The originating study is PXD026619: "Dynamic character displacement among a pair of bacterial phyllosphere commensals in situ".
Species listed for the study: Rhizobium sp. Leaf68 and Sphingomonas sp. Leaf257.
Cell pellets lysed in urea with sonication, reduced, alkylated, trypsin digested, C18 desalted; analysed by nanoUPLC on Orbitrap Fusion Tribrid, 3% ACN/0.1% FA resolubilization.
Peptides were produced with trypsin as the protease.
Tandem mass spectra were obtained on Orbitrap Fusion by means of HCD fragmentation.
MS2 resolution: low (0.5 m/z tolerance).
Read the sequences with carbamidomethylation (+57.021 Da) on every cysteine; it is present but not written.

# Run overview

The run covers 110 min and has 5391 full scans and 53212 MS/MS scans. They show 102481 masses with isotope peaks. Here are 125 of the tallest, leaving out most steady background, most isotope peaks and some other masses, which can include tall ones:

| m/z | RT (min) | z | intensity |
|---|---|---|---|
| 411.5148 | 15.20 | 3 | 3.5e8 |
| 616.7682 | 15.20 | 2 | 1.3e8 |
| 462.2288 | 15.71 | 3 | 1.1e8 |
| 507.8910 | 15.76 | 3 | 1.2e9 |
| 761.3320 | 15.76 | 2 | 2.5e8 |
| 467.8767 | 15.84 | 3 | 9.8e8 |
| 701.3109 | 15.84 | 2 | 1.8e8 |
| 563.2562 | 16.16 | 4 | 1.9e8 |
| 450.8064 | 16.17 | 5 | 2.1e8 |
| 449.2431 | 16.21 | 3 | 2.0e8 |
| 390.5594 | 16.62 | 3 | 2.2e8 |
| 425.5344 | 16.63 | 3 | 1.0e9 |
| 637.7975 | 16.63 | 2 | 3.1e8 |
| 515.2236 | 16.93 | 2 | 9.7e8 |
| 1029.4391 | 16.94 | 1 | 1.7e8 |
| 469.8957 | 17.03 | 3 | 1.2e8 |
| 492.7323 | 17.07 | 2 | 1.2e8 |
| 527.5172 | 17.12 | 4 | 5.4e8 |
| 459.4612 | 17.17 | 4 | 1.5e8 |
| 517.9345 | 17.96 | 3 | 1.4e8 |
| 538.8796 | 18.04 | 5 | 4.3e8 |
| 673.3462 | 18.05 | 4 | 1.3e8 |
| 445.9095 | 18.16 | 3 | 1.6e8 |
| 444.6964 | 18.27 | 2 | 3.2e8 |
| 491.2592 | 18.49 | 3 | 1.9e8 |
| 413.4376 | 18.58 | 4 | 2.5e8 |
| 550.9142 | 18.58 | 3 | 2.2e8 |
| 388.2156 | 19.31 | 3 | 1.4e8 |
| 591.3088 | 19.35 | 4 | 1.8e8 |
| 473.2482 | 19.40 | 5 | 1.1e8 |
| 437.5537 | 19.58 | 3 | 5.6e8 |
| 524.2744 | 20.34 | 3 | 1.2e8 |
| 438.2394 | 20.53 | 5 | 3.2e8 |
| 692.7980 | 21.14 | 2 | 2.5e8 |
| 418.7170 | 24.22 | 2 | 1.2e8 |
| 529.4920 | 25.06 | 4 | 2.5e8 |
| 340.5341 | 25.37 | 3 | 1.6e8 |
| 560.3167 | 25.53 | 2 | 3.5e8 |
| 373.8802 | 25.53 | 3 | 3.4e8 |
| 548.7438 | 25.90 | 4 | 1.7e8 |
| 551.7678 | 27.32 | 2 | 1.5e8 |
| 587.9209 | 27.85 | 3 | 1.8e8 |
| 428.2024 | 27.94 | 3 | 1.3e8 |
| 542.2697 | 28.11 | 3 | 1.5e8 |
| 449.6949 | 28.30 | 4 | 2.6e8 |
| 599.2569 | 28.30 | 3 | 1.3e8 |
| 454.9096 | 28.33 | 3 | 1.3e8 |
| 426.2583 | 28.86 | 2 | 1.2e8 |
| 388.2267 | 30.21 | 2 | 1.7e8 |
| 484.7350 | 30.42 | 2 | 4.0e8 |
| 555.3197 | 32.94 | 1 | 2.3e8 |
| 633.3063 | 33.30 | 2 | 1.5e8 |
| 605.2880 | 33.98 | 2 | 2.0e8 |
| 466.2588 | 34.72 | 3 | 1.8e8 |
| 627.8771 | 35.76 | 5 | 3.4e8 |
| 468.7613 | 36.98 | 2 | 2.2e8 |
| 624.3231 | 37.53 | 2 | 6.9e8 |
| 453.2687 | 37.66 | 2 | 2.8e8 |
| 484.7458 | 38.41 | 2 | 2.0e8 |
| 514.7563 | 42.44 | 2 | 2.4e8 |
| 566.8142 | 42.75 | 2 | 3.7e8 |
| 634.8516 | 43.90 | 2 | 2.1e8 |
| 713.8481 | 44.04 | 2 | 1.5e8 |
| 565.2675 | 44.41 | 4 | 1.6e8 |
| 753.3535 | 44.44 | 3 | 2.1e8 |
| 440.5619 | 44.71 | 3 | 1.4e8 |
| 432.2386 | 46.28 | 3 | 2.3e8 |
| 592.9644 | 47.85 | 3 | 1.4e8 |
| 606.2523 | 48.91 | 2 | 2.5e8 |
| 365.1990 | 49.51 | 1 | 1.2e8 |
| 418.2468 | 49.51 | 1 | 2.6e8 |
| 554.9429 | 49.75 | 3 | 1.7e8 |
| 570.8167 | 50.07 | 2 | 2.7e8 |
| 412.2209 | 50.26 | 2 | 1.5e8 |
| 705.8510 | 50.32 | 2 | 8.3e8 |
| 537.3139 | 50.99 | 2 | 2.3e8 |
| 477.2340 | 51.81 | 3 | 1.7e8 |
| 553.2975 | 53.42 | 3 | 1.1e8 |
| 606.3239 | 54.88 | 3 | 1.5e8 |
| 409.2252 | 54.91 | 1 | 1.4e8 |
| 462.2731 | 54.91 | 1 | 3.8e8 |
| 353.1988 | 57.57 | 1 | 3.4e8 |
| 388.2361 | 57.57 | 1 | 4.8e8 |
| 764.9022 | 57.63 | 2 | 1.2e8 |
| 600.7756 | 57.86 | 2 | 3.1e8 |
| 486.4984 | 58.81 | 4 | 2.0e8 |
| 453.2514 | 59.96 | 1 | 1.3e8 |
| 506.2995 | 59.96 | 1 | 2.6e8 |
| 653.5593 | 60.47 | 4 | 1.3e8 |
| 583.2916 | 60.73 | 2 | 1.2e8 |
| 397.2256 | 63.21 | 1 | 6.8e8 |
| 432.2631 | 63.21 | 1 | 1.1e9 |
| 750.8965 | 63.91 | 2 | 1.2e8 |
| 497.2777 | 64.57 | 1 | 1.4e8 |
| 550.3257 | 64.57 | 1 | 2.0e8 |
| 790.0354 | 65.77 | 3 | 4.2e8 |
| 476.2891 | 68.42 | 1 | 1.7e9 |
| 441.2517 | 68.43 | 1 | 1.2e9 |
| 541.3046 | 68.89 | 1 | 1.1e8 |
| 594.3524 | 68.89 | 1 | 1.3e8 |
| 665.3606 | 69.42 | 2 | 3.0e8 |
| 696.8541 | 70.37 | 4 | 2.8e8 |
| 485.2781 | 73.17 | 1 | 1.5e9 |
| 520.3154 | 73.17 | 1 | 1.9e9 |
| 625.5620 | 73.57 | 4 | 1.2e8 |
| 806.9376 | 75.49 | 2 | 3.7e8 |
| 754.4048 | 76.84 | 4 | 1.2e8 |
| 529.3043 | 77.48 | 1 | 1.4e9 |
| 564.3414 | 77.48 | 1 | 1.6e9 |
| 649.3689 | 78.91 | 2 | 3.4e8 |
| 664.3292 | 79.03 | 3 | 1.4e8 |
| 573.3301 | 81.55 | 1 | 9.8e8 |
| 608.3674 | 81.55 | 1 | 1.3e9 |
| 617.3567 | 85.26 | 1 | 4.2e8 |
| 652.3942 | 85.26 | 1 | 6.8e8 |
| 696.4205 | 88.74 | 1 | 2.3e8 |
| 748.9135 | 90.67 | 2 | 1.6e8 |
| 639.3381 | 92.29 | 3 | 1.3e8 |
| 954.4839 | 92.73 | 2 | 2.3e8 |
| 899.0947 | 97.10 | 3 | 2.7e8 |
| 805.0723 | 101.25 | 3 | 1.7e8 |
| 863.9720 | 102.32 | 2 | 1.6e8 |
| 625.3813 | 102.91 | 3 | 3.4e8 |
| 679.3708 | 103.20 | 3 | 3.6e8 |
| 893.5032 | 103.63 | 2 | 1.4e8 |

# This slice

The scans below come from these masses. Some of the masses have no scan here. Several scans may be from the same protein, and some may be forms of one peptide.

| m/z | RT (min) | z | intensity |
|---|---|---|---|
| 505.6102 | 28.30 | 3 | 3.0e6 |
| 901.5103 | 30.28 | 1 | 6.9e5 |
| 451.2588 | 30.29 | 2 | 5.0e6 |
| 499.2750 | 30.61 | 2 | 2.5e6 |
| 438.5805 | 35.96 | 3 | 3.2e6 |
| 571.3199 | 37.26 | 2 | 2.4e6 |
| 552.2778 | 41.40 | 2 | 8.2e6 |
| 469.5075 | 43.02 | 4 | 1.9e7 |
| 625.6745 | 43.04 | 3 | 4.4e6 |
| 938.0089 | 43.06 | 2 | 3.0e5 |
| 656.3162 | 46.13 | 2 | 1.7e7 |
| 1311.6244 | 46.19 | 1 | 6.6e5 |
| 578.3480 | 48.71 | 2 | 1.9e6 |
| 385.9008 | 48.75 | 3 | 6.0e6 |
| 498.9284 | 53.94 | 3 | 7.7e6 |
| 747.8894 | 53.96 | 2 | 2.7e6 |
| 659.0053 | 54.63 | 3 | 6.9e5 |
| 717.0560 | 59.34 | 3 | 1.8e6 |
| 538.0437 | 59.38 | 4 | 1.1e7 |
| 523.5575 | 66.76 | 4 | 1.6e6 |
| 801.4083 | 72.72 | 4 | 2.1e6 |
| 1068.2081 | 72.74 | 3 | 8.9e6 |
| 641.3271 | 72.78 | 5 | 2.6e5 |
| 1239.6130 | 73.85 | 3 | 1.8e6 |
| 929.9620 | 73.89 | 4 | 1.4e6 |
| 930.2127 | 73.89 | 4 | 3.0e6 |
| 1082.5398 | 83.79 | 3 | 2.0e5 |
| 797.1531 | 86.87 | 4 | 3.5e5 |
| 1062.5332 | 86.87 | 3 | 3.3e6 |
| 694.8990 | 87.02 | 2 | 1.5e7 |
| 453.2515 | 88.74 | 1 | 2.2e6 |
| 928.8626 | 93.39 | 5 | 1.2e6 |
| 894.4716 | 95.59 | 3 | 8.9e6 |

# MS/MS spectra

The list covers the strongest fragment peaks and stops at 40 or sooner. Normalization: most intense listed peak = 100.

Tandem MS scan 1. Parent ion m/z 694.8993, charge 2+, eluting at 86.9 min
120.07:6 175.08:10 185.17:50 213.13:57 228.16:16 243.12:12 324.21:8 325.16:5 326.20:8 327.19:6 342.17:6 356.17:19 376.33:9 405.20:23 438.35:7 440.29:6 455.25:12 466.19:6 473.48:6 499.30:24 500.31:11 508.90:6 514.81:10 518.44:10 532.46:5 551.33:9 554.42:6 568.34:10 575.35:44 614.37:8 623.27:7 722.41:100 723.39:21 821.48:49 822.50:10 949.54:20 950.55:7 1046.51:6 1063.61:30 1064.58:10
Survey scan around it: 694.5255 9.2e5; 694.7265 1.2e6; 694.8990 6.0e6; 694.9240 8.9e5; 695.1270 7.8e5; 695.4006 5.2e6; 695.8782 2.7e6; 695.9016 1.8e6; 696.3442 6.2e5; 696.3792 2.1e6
Suggested sequence: LVINQVFGITER (0.99)
Source protein: Small ribosomal subunit protein uS9 (rpsI, A0A147JAZ4, Sphingomonas sanguinis)
Assignments:
ion	m/z
imm F	120.07
y1	175.08
a2	185.17
b2	213.13
b3	326.20
y3	405.20
b4	440.29
y4	518.44
y9 2+	532.46
b5-NH3	551.33
b5	568.34
y5	575.35
y6	722.41
y6 iso1	723.39
y7	821.48
y7 iso1	822.50
y8	949.54
y8 iso1	950.55
y9-NH3	1046.51
y9	1063.61
y9 iso1	1064.58

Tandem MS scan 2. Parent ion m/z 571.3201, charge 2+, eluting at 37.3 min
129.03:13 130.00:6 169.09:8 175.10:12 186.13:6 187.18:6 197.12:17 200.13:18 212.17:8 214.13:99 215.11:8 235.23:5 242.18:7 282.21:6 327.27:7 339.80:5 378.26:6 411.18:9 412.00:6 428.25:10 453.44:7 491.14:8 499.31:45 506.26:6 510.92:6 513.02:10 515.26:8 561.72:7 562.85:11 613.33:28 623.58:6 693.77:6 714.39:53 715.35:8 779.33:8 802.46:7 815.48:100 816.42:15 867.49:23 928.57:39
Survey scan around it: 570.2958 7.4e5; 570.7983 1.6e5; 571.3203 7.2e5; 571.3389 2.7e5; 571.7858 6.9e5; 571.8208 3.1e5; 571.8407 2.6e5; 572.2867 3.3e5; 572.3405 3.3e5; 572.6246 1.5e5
Suggested sequence: VNITTNPNLR (0.99)
Source protein: Alginate export family protein (N4G62_00470, A0ABU5LKN6, Sphingomonas sanguinis)
Assignments:
ion	m/z
y1	175.10
a2	186.13
b2-NH3	197.12
b2	214.13
b3	327.27
b4-NH3	411.18
b4	428.25
y4	499.31
y9-H2O 2+	513.02
y5	613.33
y6	714.39
y6 iso1	715.35
y7	815.48
y7 iso1	816.42
y8	928.57

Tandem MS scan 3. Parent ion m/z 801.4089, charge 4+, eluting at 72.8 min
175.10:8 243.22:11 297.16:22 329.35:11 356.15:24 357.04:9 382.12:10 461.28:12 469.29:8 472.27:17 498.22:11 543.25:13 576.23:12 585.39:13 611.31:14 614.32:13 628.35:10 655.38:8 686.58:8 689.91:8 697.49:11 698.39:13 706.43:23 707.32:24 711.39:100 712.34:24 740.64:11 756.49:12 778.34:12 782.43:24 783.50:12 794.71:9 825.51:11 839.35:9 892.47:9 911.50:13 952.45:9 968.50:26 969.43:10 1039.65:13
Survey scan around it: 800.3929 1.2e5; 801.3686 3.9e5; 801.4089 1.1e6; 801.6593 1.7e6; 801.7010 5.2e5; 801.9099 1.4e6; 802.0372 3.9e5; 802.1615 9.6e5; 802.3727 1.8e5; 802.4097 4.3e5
Suggested sequence: QSLADLGATLNQQAAAAPAQTAAAGEAPAAPAER (0.90)
Source protein: Small ribosomal subunit protein uS9 (rpsI, A0A147JAZ4, Sphingomonas sanguinis)
Assignments:
ion	m/z
y1	175.10
b3	329.35
y4	472.27
b5-NH3	498.22
y5	543.25
b6-NH3	611.31
y6	614.32
b6	628.35
y7	711.39
y7 iso1	712.34
b8	756.49
y8	782.43
y8 iso1	783.50
y18 2+	825.51
b9-H2O	839.35
y9	911.50
y10	968.50
y10 iso1	969.43
y11	1039.65

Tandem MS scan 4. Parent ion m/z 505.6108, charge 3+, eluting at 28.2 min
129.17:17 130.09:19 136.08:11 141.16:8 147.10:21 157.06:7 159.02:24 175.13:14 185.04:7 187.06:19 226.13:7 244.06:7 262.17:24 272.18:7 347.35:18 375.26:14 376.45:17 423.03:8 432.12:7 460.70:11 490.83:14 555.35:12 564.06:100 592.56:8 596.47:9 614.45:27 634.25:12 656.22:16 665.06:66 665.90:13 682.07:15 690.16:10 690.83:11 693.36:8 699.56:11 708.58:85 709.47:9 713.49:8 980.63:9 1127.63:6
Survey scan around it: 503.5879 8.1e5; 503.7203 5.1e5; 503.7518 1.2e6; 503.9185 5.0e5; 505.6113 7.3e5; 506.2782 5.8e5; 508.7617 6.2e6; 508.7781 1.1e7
Suggested sequence: VSTTPLRQQELDK (0.99)
Source protein: Small ribosomal subunit protein uS9 (rpsI, A0A147JAZ4, Sphingomonas sanguinis)
Assignments:
ion	m/z
y1-H2O	129.17
y1-NH3	130.09
y1	147.10
a2	159.02
b2	187.06
y2-H2O	244.06
y2	262.17
y3	375.26
y9 3+	376.45
y9 2+	564.06
y10 2+	614.45
y11 2+	665.06
y12-H2O 2+	699.56
y12 2+	708.58

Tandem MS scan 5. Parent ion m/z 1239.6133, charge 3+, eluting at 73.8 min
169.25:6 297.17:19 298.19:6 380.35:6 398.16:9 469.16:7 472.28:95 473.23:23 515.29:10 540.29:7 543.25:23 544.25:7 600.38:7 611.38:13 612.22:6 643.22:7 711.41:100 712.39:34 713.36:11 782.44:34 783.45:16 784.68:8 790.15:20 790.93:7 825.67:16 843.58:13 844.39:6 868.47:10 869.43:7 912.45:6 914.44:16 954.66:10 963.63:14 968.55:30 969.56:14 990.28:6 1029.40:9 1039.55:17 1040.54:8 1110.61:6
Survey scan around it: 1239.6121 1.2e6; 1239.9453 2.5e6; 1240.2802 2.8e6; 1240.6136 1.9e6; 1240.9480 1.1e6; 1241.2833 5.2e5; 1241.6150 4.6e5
Compared with scan 3, the neutral mass is about 514.21 Da heavier. The peaks in common include that scan's y4, y5, y7, y8, y10, y11 and y18 2+.
Suggested sequence: [+42.0106]-SDNRQSLADLGATLNQQAAAAPAQTAAAGEAPAAPAER (0.90)
Source protein: Small ribosomal subunit protein uS9 (rpsI, A0A147JAZ4, Sphingomonas sanguinis)
Assignments:
ion	m/z
y4	472.28
y4 iso1	473.23
b4	515.29
y5	543.25
y5 iso1	544.25
b11 2+	600.38
b5	643.22
y7	711.41
y7 iso1	712.39
y8	782.44
y8 iso1	783.45
y17 2+	790.15
y18 2+	825.67
b8	914.44
b18-H2O 2+	954.66
b18 2+	963.63
y10	968.55
y10 iso1	969.56
b9	1029.40
y11	1039.55
y11 iso1	1040.54
y12	1110.61

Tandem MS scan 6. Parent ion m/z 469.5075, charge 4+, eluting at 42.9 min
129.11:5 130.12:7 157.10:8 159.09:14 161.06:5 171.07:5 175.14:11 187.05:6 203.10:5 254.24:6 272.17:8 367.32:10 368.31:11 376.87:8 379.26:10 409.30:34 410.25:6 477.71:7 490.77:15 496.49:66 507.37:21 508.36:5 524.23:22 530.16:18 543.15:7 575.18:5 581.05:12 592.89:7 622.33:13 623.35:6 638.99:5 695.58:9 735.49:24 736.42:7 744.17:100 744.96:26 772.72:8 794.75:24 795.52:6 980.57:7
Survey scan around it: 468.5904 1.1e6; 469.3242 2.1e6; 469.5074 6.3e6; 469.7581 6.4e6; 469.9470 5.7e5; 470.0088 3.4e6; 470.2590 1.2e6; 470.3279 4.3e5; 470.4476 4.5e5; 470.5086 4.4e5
Relative to scan 4, this peptide measures about 360.19 Da heavier. The peaks in common include scan 4's b2. Moved by the same mass, divided by the ion's charge: that scan's y1 to 507.37 (y4 here), y2 to 622.33 (y5 here), y3 to 735.49 (y6 here), y9 2+ to 744.17 (y12 2+ here), y10 2+ to 794.75 (y13 2+ here).
Suggested sequence: VSTTPLRQQELDKFGR (0.99)
Source protein: Small ribosomal subunit protein uS9 (rpsI, A0A147JAZ4, Sphingomonas sanguinis)
Assignments:
ion	m/z
y1-H2O	157.10
a2	159.09
y1	175.14
b2	187.05
y4 2+	254.24
y6 2+ or y9-H2O 3+	368.31
y3	379.26
y12 3+ or y8 2+	496.49
y4	507.37
y4 iso1	508.36
y13 3+	530.16
y5	622.33
y5 iso1	623.35
y10 2+	638.99
y11 2+	695.58
y6	735.49
y6 iso1	736.42
y12 2+	744.17
y13 2+	794.75

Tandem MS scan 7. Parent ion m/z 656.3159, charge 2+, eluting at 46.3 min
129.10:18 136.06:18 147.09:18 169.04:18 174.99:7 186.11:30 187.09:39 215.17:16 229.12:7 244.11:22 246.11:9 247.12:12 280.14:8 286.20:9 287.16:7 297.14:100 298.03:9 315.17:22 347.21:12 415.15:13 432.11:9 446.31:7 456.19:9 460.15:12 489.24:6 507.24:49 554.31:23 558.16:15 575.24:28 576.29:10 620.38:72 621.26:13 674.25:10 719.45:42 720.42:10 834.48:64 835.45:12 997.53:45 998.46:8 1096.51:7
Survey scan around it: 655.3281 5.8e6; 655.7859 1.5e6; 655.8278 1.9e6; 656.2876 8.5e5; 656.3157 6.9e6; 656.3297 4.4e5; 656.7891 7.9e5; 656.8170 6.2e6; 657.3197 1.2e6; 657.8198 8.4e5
Suggested sequence: EGQYDVICTVK (0.99)
Source protein: Small ribosomal subunit protein uS9 (rpsI, A0A147JAZ4, Sphingomonas sanguinis)
Assignments:
ion	m/z
y1-H2O	129.10
imm Y	136.06
y1	147.09
b2-H2O	169.04
b2	187.09
y2-NH3	229.12
y2	246.11
b3-H2O	297.14
b3	315.17
y3	347.21
b4-H2O	460.15
y4-H2O	489.24
y4	507.24
y9-H2O 2+	554.31
b5-H2O	575.24
b5-H2O iso1	576.29
y5	620.38
y5 iso1	621.26
b6-H2O	674.25
y6	719.45
y6 iso1	720.42
y7	834.48
y7 iso1	835.45
y8	997.53
y8 iso1	998.46

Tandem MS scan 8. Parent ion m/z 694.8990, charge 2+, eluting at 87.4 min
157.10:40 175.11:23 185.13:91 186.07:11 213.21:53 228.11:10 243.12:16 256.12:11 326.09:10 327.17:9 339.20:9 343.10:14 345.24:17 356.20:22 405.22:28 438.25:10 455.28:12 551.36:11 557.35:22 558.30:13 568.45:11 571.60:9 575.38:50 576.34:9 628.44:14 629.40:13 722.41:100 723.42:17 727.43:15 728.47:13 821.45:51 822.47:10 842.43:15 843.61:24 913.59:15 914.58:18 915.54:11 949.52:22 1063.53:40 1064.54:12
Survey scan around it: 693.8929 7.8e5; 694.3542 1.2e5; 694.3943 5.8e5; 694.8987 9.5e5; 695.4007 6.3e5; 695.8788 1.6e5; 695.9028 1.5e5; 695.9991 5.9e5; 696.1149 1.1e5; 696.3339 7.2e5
The same precursor as scan 1 and at about the same time. Recurring here: scan 1's b5, y1, y3, y5, y6, y7, y8 and y9.
Suggested sequence: LVINQVFGITER (0.99)
Source protein: Small ribosomal subunit protein uS9 (rpsI, A0A147JAZ4, Sphingomonas sanguinis)
Assignments:
ion	m/z
y1-H2O	157.10
y1	175.11
a2	185.13
b2	213.21
y3	405.22
b5-NH3	551.36
y5-H2O	557.35
b5	568.45
y5	575.38
y5 iso1	576.34
y6	722.41
y6 iso1	723.42
y7	821.45
y7 iso1	822.47
y8	949.52
y9	1063.53
y9 iso1	1064.54

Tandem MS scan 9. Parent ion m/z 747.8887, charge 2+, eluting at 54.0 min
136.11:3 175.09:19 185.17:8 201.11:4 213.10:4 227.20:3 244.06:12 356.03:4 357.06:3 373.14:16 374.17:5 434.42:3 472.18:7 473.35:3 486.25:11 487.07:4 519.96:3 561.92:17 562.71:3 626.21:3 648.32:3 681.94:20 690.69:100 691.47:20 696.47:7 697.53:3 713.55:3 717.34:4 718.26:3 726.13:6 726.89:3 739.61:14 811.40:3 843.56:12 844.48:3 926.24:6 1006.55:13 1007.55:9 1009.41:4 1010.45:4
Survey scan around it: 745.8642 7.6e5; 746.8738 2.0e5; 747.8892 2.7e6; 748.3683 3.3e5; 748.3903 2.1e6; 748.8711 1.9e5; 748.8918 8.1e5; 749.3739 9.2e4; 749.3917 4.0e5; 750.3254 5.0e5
Suggested sequence: DQEVYFARPTLR (0.99)
Source protein: Small ribosomal subunit protein uS9 (rpsI, A0A147JAZ4, Sphingomonas sanguinis)
Assignments:
ion	m/z
imm Y	136.11
y1	175.09
b2	244.06
b3-NH3	356.03
b3	373.14
b3 iso1	374.17
b4	472.18
b4 iso1	473.35
y4	486.25
y4 iso1	487.07
y9 2+	561.92
y11 2+	690.69
y6-NH3	696.47
y6-NH3 iso1	697.53
y6	713.55
y8-NH3	1006.55
y8-NH3 iso1	1007.55
b8	1009.41

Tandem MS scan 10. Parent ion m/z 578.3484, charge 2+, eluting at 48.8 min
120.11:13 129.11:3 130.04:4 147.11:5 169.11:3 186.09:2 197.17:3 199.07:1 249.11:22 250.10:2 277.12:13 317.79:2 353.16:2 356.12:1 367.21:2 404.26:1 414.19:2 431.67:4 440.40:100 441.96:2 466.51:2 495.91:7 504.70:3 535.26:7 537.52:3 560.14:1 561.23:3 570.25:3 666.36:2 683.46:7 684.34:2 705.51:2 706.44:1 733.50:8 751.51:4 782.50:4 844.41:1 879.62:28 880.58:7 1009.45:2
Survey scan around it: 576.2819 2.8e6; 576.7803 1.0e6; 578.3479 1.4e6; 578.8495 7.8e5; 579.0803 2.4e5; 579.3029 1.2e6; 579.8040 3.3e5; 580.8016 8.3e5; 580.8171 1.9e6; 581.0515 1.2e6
Suggested sequence: FEPVLRAPVK (0.99)
Source protein: Small ribosomal subunit protein uS9 (rpsI, A0A147JAZ4, Sphingomonas sanguinis)
Assignments:
ion	m/z
y1-H2O	129.11
y1-NH3	130.04
y1	147.11
a2	249.11
b2	277.12
b3-H2O	356.12
y4	414.19
y8 2+	440.40
y9-H2O 2+	495.91
y6	683.46
y6 iso1	684.34
y7	782.50
y8	879.62
y8 iso1	880.58

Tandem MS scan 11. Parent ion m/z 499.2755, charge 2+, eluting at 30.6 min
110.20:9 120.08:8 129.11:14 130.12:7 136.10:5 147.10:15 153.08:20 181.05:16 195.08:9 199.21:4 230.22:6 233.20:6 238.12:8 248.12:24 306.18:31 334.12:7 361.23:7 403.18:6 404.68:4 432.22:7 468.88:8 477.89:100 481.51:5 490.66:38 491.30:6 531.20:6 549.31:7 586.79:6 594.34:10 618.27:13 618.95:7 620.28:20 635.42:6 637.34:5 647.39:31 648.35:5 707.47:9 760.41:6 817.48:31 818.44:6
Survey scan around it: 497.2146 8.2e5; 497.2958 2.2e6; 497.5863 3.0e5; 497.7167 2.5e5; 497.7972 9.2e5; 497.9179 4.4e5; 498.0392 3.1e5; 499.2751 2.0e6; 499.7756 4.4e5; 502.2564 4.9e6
Suggested sequence: [+43.0058]-HGISQALTK (0.85)
Source protein: Small ribosomal subunit protein uS9 (rpsI, A0A147JAZ4, Sphingomonas sanguinis)
Assignments:
ion	m/z
imm H	110.20
y1-H2O	129.11
y1	147.10
a1	153.08
b1	181.05
y2-H2O	230.22
b2	238.12
y2	248.12
b3-NH3	334.12
y3	361.23
y4	432.22
p-H2O 2+	490.66
b5-NH3	549.31
b6-NH3	620.28
b6	637.34
y6	647.39
y6 iso1	648.35
y7	760.41
y8	817.48
y8 iso1	818.44

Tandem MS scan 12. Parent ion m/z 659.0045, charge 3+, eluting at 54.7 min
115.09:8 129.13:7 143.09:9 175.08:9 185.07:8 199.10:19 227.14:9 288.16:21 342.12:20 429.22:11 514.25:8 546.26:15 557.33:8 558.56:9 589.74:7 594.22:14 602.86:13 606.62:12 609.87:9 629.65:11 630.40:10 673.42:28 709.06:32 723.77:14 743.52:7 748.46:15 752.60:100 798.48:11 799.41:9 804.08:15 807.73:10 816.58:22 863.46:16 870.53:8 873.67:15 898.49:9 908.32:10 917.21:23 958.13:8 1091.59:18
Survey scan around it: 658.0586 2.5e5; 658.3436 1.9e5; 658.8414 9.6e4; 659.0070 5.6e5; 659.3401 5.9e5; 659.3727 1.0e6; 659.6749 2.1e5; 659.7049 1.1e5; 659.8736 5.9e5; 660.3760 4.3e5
Suggested sequence: AASNQSASAQFLREPELR (0.99)
Source protein: MarR family transcriptional regulator (N4G62_17965, A0ABU5LVF4, Sphingomonas sanguinis)
Assignments:
ion	m/z
a2	115.09
b2	143.09
y1	175.08
y2	288.16
y4	514.25
y9 2+	594.22
y11 2+	673.42
y12 2+	709.06
y13-H2O 2+	743.52
y13 2+	752.60
y14 2+	816.58
y15 2+	873.67
b10-H2O	898.49
y16 2+	917.21

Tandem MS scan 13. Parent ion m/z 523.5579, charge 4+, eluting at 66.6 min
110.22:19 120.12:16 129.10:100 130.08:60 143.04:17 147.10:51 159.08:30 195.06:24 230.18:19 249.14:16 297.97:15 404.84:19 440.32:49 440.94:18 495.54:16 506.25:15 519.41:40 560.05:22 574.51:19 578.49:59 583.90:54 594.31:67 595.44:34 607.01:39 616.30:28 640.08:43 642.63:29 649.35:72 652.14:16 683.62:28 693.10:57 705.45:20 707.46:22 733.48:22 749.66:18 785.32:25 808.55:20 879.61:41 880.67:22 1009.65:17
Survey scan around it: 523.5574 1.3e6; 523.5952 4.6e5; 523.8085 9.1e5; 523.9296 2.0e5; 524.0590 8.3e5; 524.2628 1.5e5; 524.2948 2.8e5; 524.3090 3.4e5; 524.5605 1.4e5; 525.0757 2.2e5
Compared with scan 10, the neutral mass is about 935.52 Da heavier. Shared peaks include that scan's y1, y6, y8 and y8 2+.
Suggested sequence: HGISQALTKFEPVLRAPVK (0.99)
Source protein: Small ribosomal subunit protein uS9 (rpsI, A0A147JAZ4, Sphingomonas sanguinis)
Assignments:
ion	m/z
imm F	120.12
y1-H2O	129.10
y1	147.10
b2	195.06
b6 2+	297.97
b8 2+	404.84
y8 2+	440.32
b5-NH3	506.25
p-H2O 4+	519.41
b15 3+	560.05
y10 2+	578.49
b16 3+	583.90
b6	594.31
b6 iso1	595.44
b11 2+	607.01
b17 3+	616.30
y11 2+	642.63
b18 3+	649.35
y18 3+	652.14
y6	683.62
y12 2+	693.10
b7	707.46
y13 2+	749.66
y14 2+	785.32
b8	808.55
y8	879.61
y8 iso1	880.67

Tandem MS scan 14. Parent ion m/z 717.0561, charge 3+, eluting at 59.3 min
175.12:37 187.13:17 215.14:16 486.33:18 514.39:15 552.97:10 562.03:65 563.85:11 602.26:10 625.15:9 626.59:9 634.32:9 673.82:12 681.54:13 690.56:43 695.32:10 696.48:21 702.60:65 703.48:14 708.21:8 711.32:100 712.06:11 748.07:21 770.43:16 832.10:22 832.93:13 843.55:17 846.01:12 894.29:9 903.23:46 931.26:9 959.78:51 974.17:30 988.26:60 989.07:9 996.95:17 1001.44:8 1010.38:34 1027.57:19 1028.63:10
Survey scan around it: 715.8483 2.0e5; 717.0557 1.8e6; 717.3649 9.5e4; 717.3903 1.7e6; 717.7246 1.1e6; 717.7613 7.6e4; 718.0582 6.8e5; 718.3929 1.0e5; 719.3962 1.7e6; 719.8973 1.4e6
Relative to scan 9, the neutral mass is about 654.38 Da heavier. The peaks in common include scan 9's y1, y4, y9 2+ and y11 2+. Moved by the same mass: that scan's b3 to 1027.57 (b9 here).
Suggested sequence: ITINGRDQEVYFARPTLR (0.99)
Source protein: Small ribosomal subunit protein uS9 (rpsI, A0A147JAZ4, Sphingomonas sanguinis)
Assignments:
ion	m/z
y1	175.12
a2	187.13
b2	215.14
y4	486.33
b9 2+	514.39
y9-H2O 2+	552.97
y9 2+	562.03
b10 2+	563.85
y10 2+	626.59
y11-H2O 2+	681.54
y11 2+	690.56
y6-NH3	696.48
p-H2O 3+	711.32
y12 2+	748.07
b7	770.43
y7-NH3	843.55
b17 2+	988.26
b9	1027.57
b9 iso1	1028.63

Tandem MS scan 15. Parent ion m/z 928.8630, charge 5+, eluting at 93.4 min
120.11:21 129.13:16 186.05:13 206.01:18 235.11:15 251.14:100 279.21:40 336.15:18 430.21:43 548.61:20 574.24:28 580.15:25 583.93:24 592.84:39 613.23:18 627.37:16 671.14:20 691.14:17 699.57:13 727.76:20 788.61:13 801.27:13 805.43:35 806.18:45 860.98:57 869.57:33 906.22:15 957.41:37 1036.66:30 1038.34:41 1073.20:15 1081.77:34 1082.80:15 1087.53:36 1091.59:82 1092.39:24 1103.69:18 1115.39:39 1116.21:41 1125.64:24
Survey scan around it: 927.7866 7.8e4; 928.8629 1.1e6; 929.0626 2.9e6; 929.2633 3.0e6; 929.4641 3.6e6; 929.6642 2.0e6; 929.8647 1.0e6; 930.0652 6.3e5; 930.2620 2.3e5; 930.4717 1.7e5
Suggested sequence: unknown

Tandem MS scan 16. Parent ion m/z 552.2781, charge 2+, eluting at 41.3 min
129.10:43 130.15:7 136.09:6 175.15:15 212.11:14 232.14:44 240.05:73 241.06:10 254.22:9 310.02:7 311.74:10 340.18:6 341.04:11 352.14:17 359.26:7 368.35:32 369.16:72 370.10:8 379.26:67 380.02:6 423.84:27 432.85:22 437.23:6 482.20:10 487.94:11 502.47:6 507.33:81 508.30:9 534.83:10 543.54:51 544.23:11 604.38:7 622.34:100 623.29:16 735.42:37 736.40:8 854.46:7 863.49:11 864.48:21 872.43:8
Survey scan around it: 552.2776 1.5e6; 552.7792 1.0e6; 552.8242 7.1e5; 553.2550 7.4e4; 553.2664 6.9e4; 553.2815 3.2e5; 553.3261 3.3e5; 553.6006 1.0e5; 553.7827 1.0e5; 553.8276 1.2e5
Compared with scan 6, this peptide measures about 771.46 Da lighter. Recurring here: scan 6's y1, y3, y4, y4 2+, y5 and y6.
Suggested sequence: [-17.0265]-QQELDKFGR (0.99)
Source protein: Small ribosomal subunit protein uS9 (rpsI, A0A147JAZ4, Sphingomonas sanguinis)
Assignments:
ion	m/z
y1	175.15
a2	212.11
y2	232.14
b2	240.05
y4 2+	254.22
y5 2+	311.74
a3	341.04
b3-NH3	352.14
y6-H2O 2+	359.26
y6 2+	368.35
b3	369.16
b3 iso1	370.10
y3	379.26
y7-H2O 2+	423.84
y7 2+	432.85
b4	482.20
y8-H2O 2+	487.94
y4	507.33
y4 iso1	508.30
p-H2O 2+	543.54
p-NH3 2+	544.23
y5-H2O	604.38
y5	622.34
y5 iso1	623.29
y6	735.42
y6 iso1	736.40
b7-H2O	854.46
y7	864.48
b7	872.43

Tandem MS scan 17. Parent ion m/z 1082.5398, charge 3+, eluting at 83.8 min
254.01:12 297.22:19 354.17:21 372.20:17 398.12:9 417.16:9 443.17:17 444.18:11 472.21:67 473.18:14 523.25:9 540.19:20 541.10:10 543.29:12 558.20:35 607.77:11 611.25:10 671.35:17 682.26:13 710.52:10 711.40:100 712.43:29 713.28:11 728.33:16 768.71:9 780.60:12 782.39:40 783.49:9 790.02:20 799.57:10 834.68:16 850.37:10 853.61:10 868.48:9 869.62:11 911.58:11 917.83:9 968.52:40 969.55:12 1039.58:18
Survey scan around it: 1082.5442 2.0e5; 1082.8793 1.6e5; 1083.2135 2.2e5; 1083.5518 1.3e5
Suggested sequence: [+43.0058]-QSLADLGATLNQQAAAAPAQTAAAGEAPAAPAER (0.40)
Source protein: Small ribosomal subunit protein uS9 (rpsI, A0A147JAZ4, Sphingomonas sanguinis), if the peptide is right
Assignments:
ion	m/z
b3-H2O	354.17
b3	372.20
b4	443.17
y4	472.21
y4 iso1	473.18
b5-H2O	540.19
y5	543.29
b5	558.20
b6	671.35
y7	711.40
y7 iso1	712.43
b7	728.33
y8	782.39
y8 iso1	783.49
y17 2+	790.02
b17 2+	834.68
y9	911.58
y10	968.52
y10 iso1	969.55
y11	1039.58

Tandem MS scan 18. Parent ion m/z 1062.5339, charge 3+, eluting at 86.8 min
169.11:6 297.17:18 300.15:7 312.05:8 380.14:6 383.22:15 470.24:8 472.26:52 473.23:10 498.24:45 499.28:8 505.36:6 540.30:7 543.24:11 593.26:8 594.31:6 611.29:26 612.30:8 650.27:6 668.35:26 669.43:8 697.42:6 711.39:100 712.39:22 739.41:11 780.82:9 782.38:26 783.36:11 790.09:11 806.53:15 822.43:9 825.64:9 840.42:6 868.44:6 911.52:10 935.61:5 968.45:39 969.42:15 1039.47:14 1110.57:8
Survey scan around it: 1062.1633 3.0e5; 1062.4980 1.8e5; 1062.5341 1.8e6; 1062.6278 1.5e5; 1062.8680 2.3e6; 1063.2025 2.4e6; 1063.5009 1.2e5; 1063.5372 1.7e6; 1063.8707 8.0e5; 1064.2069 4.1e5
Relative to scan 3, the neutral mass is about 17.03 Da lighter. The peaks in common include scan 3's y4, y5, y7, y8, y9, y10, y11 and y18 2+. Moved by the same mass: scan 3's b3 to 312.05, b6 to 611.29, b8 to 739.41.
Suggested sequence: [-17.0265]-QSLADLGATLNQQAAAAPAQTAAAGEAPAAPAER (0.99)
Source protein: Small ribosomal subunit protein uS9 (rpsI, A0A147JAZ4, Sphingomonas sanguinis)
Assignments:
ion	m/z
b3	312.05
b4	383.22
a5	470.24
y4	472.26
y4 iso1	473.23
b5	498.24
b5 iso1	499.28
y5	543.24
b6-H2O	593.26
b6	611.29
b6 iso1	612.30
b7-H2O	650.27
b7	668.35
b7 iso1	669.43
y7	711.39
y7 iso1	712.39
b8	739.41
y8	782.38
y8 iso1	783.36
y17 2+	790.09
b9-H2O	822.43
y18 2+	825.64
b9	840.42
y9	911.52
b10-H2O	935.61
y10	968.45
y10 iso1	969.42
y11	1039.47
y12	1110.57

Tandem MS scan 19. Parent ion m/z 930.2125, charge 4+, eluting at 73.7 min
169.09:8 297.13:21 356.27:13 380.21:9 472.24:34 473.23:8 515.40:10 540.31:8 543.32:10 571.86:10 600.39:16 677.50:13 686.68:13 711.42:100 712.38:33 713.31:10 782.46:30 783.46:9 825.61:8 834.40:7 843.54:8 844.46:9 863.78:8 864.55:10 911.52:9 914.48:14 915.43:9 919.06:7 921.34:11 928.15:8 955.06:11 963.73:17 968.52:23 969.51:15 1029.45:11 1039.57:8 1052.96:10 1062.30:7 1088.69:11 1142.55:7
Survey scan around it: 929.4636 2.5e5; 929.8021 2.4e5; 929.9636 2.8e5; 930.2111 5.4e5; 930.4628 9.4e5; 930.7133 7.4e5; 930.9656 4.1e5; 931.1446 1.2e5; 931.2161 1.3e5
Suggested sequence: [+43.0058]-SDNRQSLADLGATLNQQAAAAPAQTAAAGEAPAAPAER (0.30)
Source protein: Small ribosomal subunit protein uS9 (rpsI, A0A147JAZ4, Sphingomonas sanguinis), if the peptide is right
Assignments:
ion	m/z
y7 2+	356.27
y4	472.24
y4 iso1	473.23
y5	543.32
y7	711.42
y7 iso1	712.38
y8	782.46
y8 iso1	783.46
y18 2+	825.61
b7	844.46
b16 2+	864.55
y9	911.52
y10	968.52
y10 iso1	969.51
y11	1039.57

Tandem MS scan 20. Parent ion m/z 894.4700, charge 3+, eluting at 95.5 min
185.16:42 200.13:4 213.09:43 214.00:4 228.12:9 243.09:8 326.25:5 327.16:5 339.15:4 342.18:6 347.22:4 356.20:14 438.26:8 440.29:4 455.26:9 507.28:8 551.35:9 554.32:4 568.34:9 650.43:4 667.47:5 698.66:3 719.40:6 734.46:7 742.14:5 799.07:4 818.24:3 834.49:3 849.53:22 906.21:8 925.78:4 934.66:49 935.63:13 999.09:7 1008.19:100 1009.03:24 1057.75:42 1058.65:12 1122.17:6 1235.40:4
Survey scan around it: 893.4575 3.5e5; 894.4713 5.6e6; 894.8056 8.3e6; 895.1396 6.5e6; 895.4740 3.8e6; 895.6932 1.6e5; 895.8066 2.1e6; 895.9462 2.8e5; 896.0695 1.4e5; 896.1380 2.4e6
Compared with scan 1, the neutral mass is about 1292.60 Da heavier. Recurring here: that scan's b2, b3, b4 and b5.
Suggested sequence: LVINQVFGITEREGQYDVICTVK (0.99)
Source protein: Small ribosomal subunit protein uS9 (rpsI, A0A147JAZ4, Sphingomonas sanguinis)
Assignments:
ion	m/z
a2	185.16
b2	213.09
y2-H2O	228.12
b3	326.25
y3	347.22
b4	440.29
y4	507.28
b5-NH3	551.35
b5	568.34
b6-NH3	650.43
b6	667.47
y6	719.40
y12 2+	734.46
y13 2+	799.07
y7	834.49
y14 2+	849.53
y15 2+	906.21
y16 2+	934.66
y17-H2O 2+	999.09
y17 2+	1008.19
y18 2+	1057.75
y21 2+	1235.40

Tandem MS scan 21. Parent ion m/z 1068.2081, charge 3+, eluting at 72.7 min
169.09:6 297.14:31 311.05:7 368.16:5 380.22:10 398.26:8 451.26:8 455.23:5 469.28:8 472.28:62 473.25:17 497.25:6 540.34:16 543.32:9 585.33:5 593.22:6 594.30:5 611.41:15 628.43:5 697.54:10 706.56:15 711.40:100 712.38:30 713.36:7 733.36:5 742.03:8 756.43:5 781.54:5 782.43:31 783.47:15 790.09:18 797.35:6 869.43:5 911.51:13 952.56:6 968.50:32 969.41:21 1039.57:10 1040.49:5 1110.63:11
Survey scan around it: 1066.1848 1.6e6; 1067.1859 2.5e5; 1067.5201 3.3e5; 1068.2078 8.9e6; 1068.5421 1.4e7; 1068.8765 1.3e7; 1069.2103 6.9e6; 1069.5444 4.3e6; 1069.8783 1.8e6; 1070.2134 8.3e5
Same neutral mass as scan 3, in a different charge state and at about the same time. The peaks in common include scan 3's b8, y4, y5, y7, y8, y9, y10 and y11.
Suggested sequence: QSLADLGATLNQQAAAAPAQTAAAGEAPAAPAER (0.90)
Source protein: Small ribosomal subunit protein uS9 (rpsI, A0A147JAZ4, Sphingomonas sanguinis)
Assignments:
ion	m/z
y4-NH3	455.23
y4	472.28
y4 iso1	473.25
b5-H2O	497.25
y5	543.32
b6-NH3	611.41
b6	628.43
y7	711.40
y7 iso1	712.38
b8	756.43
y8	782.43
y8 iso1	783.47
y17 2+	790.09
y9	911.51
y10	968.50
y10 iso1	969.41
y11	1039.57
y11 iso1	1040.49
y12	1110.63

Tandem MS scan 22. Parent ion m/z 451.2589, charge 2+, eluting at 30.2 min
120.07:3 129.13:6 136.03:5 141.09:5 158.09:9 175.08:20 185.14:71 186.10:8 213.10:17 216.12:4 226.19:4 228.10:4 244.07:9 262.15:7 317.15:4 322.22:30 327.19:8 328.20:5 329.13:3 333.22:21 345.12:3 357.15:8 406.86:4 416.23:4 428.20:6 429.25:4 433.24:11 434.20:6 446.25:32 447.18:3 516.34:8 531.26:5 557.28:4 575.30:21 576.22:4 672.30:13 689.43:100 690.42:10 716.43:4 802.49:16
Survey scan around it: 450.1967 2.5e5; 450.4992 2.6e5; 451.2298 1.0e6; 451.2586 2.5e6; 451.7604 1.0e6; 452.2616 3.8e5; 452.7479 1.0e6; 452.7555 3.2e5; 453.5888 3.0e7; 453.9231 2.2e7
Suggested sequence: VLNELASR (0.99)
Source protein: MarR family transcriptional regulator (N4G62_17965, A0ABU5LVF4, Sphingomonas sanguinis)
Assignments:
ion	m/z
y1-NH3	158.09
y1	175.08
a2	185.14
b2	213.10
y2-H2O	244.07
y2	262.15
b3	327.19
y3	333.22
y6 2+	345.12
y4	446.25
y4 iso1	447.18
y5-H2O	557.28
y5	575.30
y5 iso1	576.22
y6-NH3	672.30
y6	689.43
y6 iso1	690.42
y7	802.49

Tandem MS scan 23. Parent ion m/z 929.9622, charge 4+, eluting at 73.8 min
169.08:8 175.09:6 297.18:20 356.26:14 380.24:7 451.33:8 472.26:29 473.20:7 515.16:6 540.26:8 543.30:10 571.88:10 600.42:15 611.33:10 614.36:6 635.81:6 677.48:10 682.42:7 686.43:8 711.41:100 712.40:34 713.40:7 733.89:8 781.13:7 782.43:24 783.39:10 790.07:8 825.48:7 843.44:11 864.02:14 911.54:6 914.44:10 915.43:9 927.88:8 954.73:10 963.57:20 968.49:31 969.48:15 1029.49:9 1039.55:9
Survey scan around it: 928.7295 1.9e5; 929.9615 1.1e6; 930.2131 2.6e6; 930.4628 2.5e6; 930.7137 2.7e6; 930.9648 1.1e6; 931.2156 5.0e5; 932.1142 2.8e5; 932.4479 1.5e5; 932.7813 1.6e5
The same neutral mass as scan 5, in a different charge state and at about the same time. The peaks in common include scan 5's b18 2+, y4, y5, y7, y8, y10, y11 and y17 2+.
Suggested sequence: [+42.0106]-SDNRQSLADLGATLNQQAAAAPAQTAAAGEAPAAPAER (0.99)
Source protein: Small ribosomal subunit protein uS9 (rpsI, A0A147JAZ4, Sphingomonas sanguinis)
Assignments:
ion	m/z
y1	175.09
y7 2+	356.26
y4	472.26
y4 iso1	473.20
y5	543.30
b10 2+	571.88
b11 2+	600.42
y6	614.36
b12 2+	635.81
b13 2+	686.43
y7	711.41
y7 iso1	712.40
y8	782.43
y8 iso1	783.39
y17 2+	790.07
b7	843.44
b16 2+	864.02
y9	911.54
b8	914.44
b17 2+	927.88
b18 2+	963.57
y10	968.49
y10 iso1	969.48
b9	1029.49
y11	1039.55

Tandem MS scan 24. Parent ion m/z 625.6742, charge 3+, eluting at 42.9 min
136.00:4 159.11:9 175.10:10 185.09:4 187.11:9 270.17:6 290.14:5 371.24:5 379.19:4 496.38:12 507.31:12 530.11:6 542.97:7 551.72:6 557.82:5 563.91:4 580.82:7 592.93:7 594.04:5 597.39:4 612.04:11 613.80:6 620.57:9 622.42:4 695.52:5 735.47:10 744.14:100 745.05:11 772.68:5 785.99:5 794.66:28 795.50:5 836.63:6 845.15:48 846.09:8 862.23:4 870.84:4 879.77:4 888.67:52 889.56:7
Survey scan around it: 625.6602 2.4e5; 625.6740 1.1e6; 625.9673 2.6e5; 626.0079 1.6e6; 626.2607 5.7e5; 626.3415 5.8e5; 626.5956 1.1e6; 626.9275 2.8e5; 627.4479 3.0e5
The same neutral mass as scan 6, in a different charge state and at about the same time. Shared peaks include scan 6's y1, y3, y4, y5, y6, y11 2+, y12 2+ and y13 2+.
Suggested sequence: VSTTPLRQQELDKFGR (0.99)
Source protein: Small ribosomal subunit protein uS9 (rpsI, A0A147JAZ4, Sphingomonas sanguinis)
Assignments:
ion	m/z
a2	159.11
y1	175.10
b2	187.11
b3-H2O	270.17
b4-H2O	371.24
y3	379.19
y4	507.31
y5	622.42
y11 2+	695.52
y6	735.47
y12 2+	744.14
y13 2+	794.66
y14 2+	845.15
y15 2+	888.67

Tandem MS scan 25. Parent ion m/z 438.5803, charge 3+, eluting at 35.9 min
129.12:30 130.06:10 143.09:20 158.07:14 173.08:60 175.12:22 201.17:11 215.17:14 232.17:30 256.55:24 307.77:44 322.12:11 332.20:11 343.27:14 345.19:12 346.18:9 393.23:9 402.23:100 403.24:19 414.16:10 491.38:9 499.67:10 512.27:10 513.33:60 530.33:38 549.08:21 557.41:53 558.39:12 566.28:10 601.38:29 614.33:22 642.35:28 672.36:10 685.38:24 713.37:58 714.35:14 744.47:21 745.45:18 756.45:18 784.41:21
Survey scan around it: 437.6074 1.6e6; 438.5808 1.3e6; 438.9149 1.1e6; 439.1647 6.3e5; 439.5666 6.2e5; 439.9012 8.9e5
Suggested sequence: SIDRGLAAQGLGR (0.99)
Source protein: MarR family transcriptional regulator (N4G62_17965, A0ABU5LVF4, Sphingomonas sanguinis)
Assignments:
ion	m/z
y1-NH3	158.07
a2 or y3 2+	173.08
y1	175.12
b2	201.17
y2	232.17
y3	345.19
y4	402.23
y4 iso1	403.24
y10 2+	499.67
b5-NH3 or y5-H2O	512.27
y5-NH3	513.33
y5	530.33
y11 2+	557.41
y6	601.38
y12 2+ or a6	614.33
b6	642.35
y7	672.36
b7	713.37
b7 iso1	714.35
b8	784.41

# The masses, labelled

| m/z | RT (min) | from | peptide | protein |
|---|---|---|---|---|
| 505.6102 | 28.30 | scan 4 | VSTTPLRQQELDK | rpsI |
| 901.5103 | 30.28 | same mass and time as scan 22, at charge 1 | VLNELASR | MarR family transcriptional regulator (A0ABU5LVF4) |
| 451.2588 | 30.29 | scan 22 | VLNELASR | MarR family transcriptional regulator (A0ABU5LVF4) |
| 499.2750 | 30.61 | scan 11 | [+43.0058]-HGISQALTK | rpsI |
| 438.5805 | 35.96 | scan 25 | SIDRGLAAQGLGR | MarR family transcriptional regulator (A0ABU5LVF4) |
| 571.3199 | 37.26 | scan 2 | VNITTNPNLR | Alginate export family protein (A0ABU5LKN6) |
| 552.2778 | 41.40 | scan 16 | [-17.0265]-QQELDKFGR | rpsI |
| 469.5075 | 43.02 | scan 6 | VSTTPLRQQELDKFGR | rpsI |
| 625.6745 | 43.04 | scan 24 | VSTTPLRQQELDKFGR | rpsI |
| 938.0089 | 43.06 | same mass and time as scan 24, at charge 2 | VSTTPLRQQELDKFGR | rpsI |
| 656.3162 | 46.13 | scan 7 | EGQYDVICTVK | rpsI |
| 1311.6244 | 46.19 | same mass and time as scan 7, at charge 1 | EGQYDVICTVK | rpsI |
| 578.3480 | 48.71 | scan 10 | FEPVLRAPVK | rpsI |
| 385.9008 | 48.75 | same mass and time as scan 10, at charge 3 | FEPVLRAPVK | rpsI |
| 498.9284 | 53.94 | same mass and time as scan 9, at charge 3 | DQEVYFARPTLR | rpsI |
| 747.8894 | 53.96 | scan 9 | DQEVYFARPTLR | rpsI |
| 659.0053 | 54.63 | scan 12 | AASNQSASAQFLREPELR | MarR family transcriptional regulator (A0ABU5LVF4) |
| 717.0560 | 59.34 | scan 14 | ITINGRDQEVYFARPTLR | rpsI |
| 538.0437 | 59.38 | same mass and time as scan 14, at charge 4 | ITINGRDQEVYFARPTLR | rpsI |
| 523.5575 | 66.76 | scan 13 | HGISQALTKFEPVLRAPVK | rpsI |
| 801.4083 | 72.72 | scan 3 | QSLADLGATLNQQAAAAPAQTAAAGEAPAAPAER | rpsI |
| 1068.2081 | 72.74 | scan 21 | QSLADLGATLNQQAAAAPAQTAAAGEAPAAPAER | rpsI |
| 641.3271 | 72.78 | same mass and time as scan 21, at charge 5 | QSLADLGATLNQQAAAAPAQTAAAGEAPAAPAER | rpsI |
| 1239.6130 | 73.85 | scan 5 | [+42.0106]-SDNRQSLADLGATLNQQAAAAPAQTAAAGEAPAAPAER | rpsI |
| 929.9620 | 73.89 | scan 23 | [+42.0106]-SDNRQSLADLGATLNQQAAAAPAQTAAAGEAPAAPAER | rpsI |
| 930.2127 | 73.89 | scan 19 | [+43.0058]-SDNRQSLADLGATLNQQAAAAPAQTAAAGEAPAAPAER (only a guess) | rpsI, if the peptide is right |
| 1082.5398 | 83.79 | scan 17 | [+43.0058]-QSLADLGATLNQQAAAAPAQTAAAGEAPAAPAER (only a guess) | rpsI, if the peptide is right |
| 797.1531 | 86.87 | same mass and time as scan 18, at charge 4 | [-17.0265]-QSLADLGATLNQQAAAAPAQTAAAGEAPAAPAER | rpsI |
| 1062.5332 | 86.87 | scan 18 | [-17.0265]-QSLADLGATLNQQAAAAPAQTAAAGEAPAAPAER | rpsI |
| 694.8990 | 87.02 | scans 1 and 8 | LVINQVFGITER | rpsI |
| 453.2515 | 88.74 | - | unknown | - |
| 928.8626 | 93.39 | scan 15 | unknown | - |
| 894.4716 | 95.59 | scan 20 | LVINQVFGITEREGQYDVICTVK | rpsI |

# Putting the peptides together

- Scans 1, 3, 4, 5, 6, 7, 8, 9, 10, 11, 13, 14, 16, 18, 20, 21, 23 and 24: 13 peptides of Small ribosomal subunit protein uS9 (rpsI, A0A147JAZ4, Sphingomonas sanguinis). These scans cover residues 2-55, 78-118 and 131-149 of its 180 residues. Scans 17 and 19 may belong here too.
- Scans 12, 22 and 25: 3 peptides of MarR family transcriptional regulator (N4G62_17965, A0ABU5LVF4, Sphingomonas sanguinis). These scans cover residues 2-19, 35-47 and 81-88 of its 165 residues.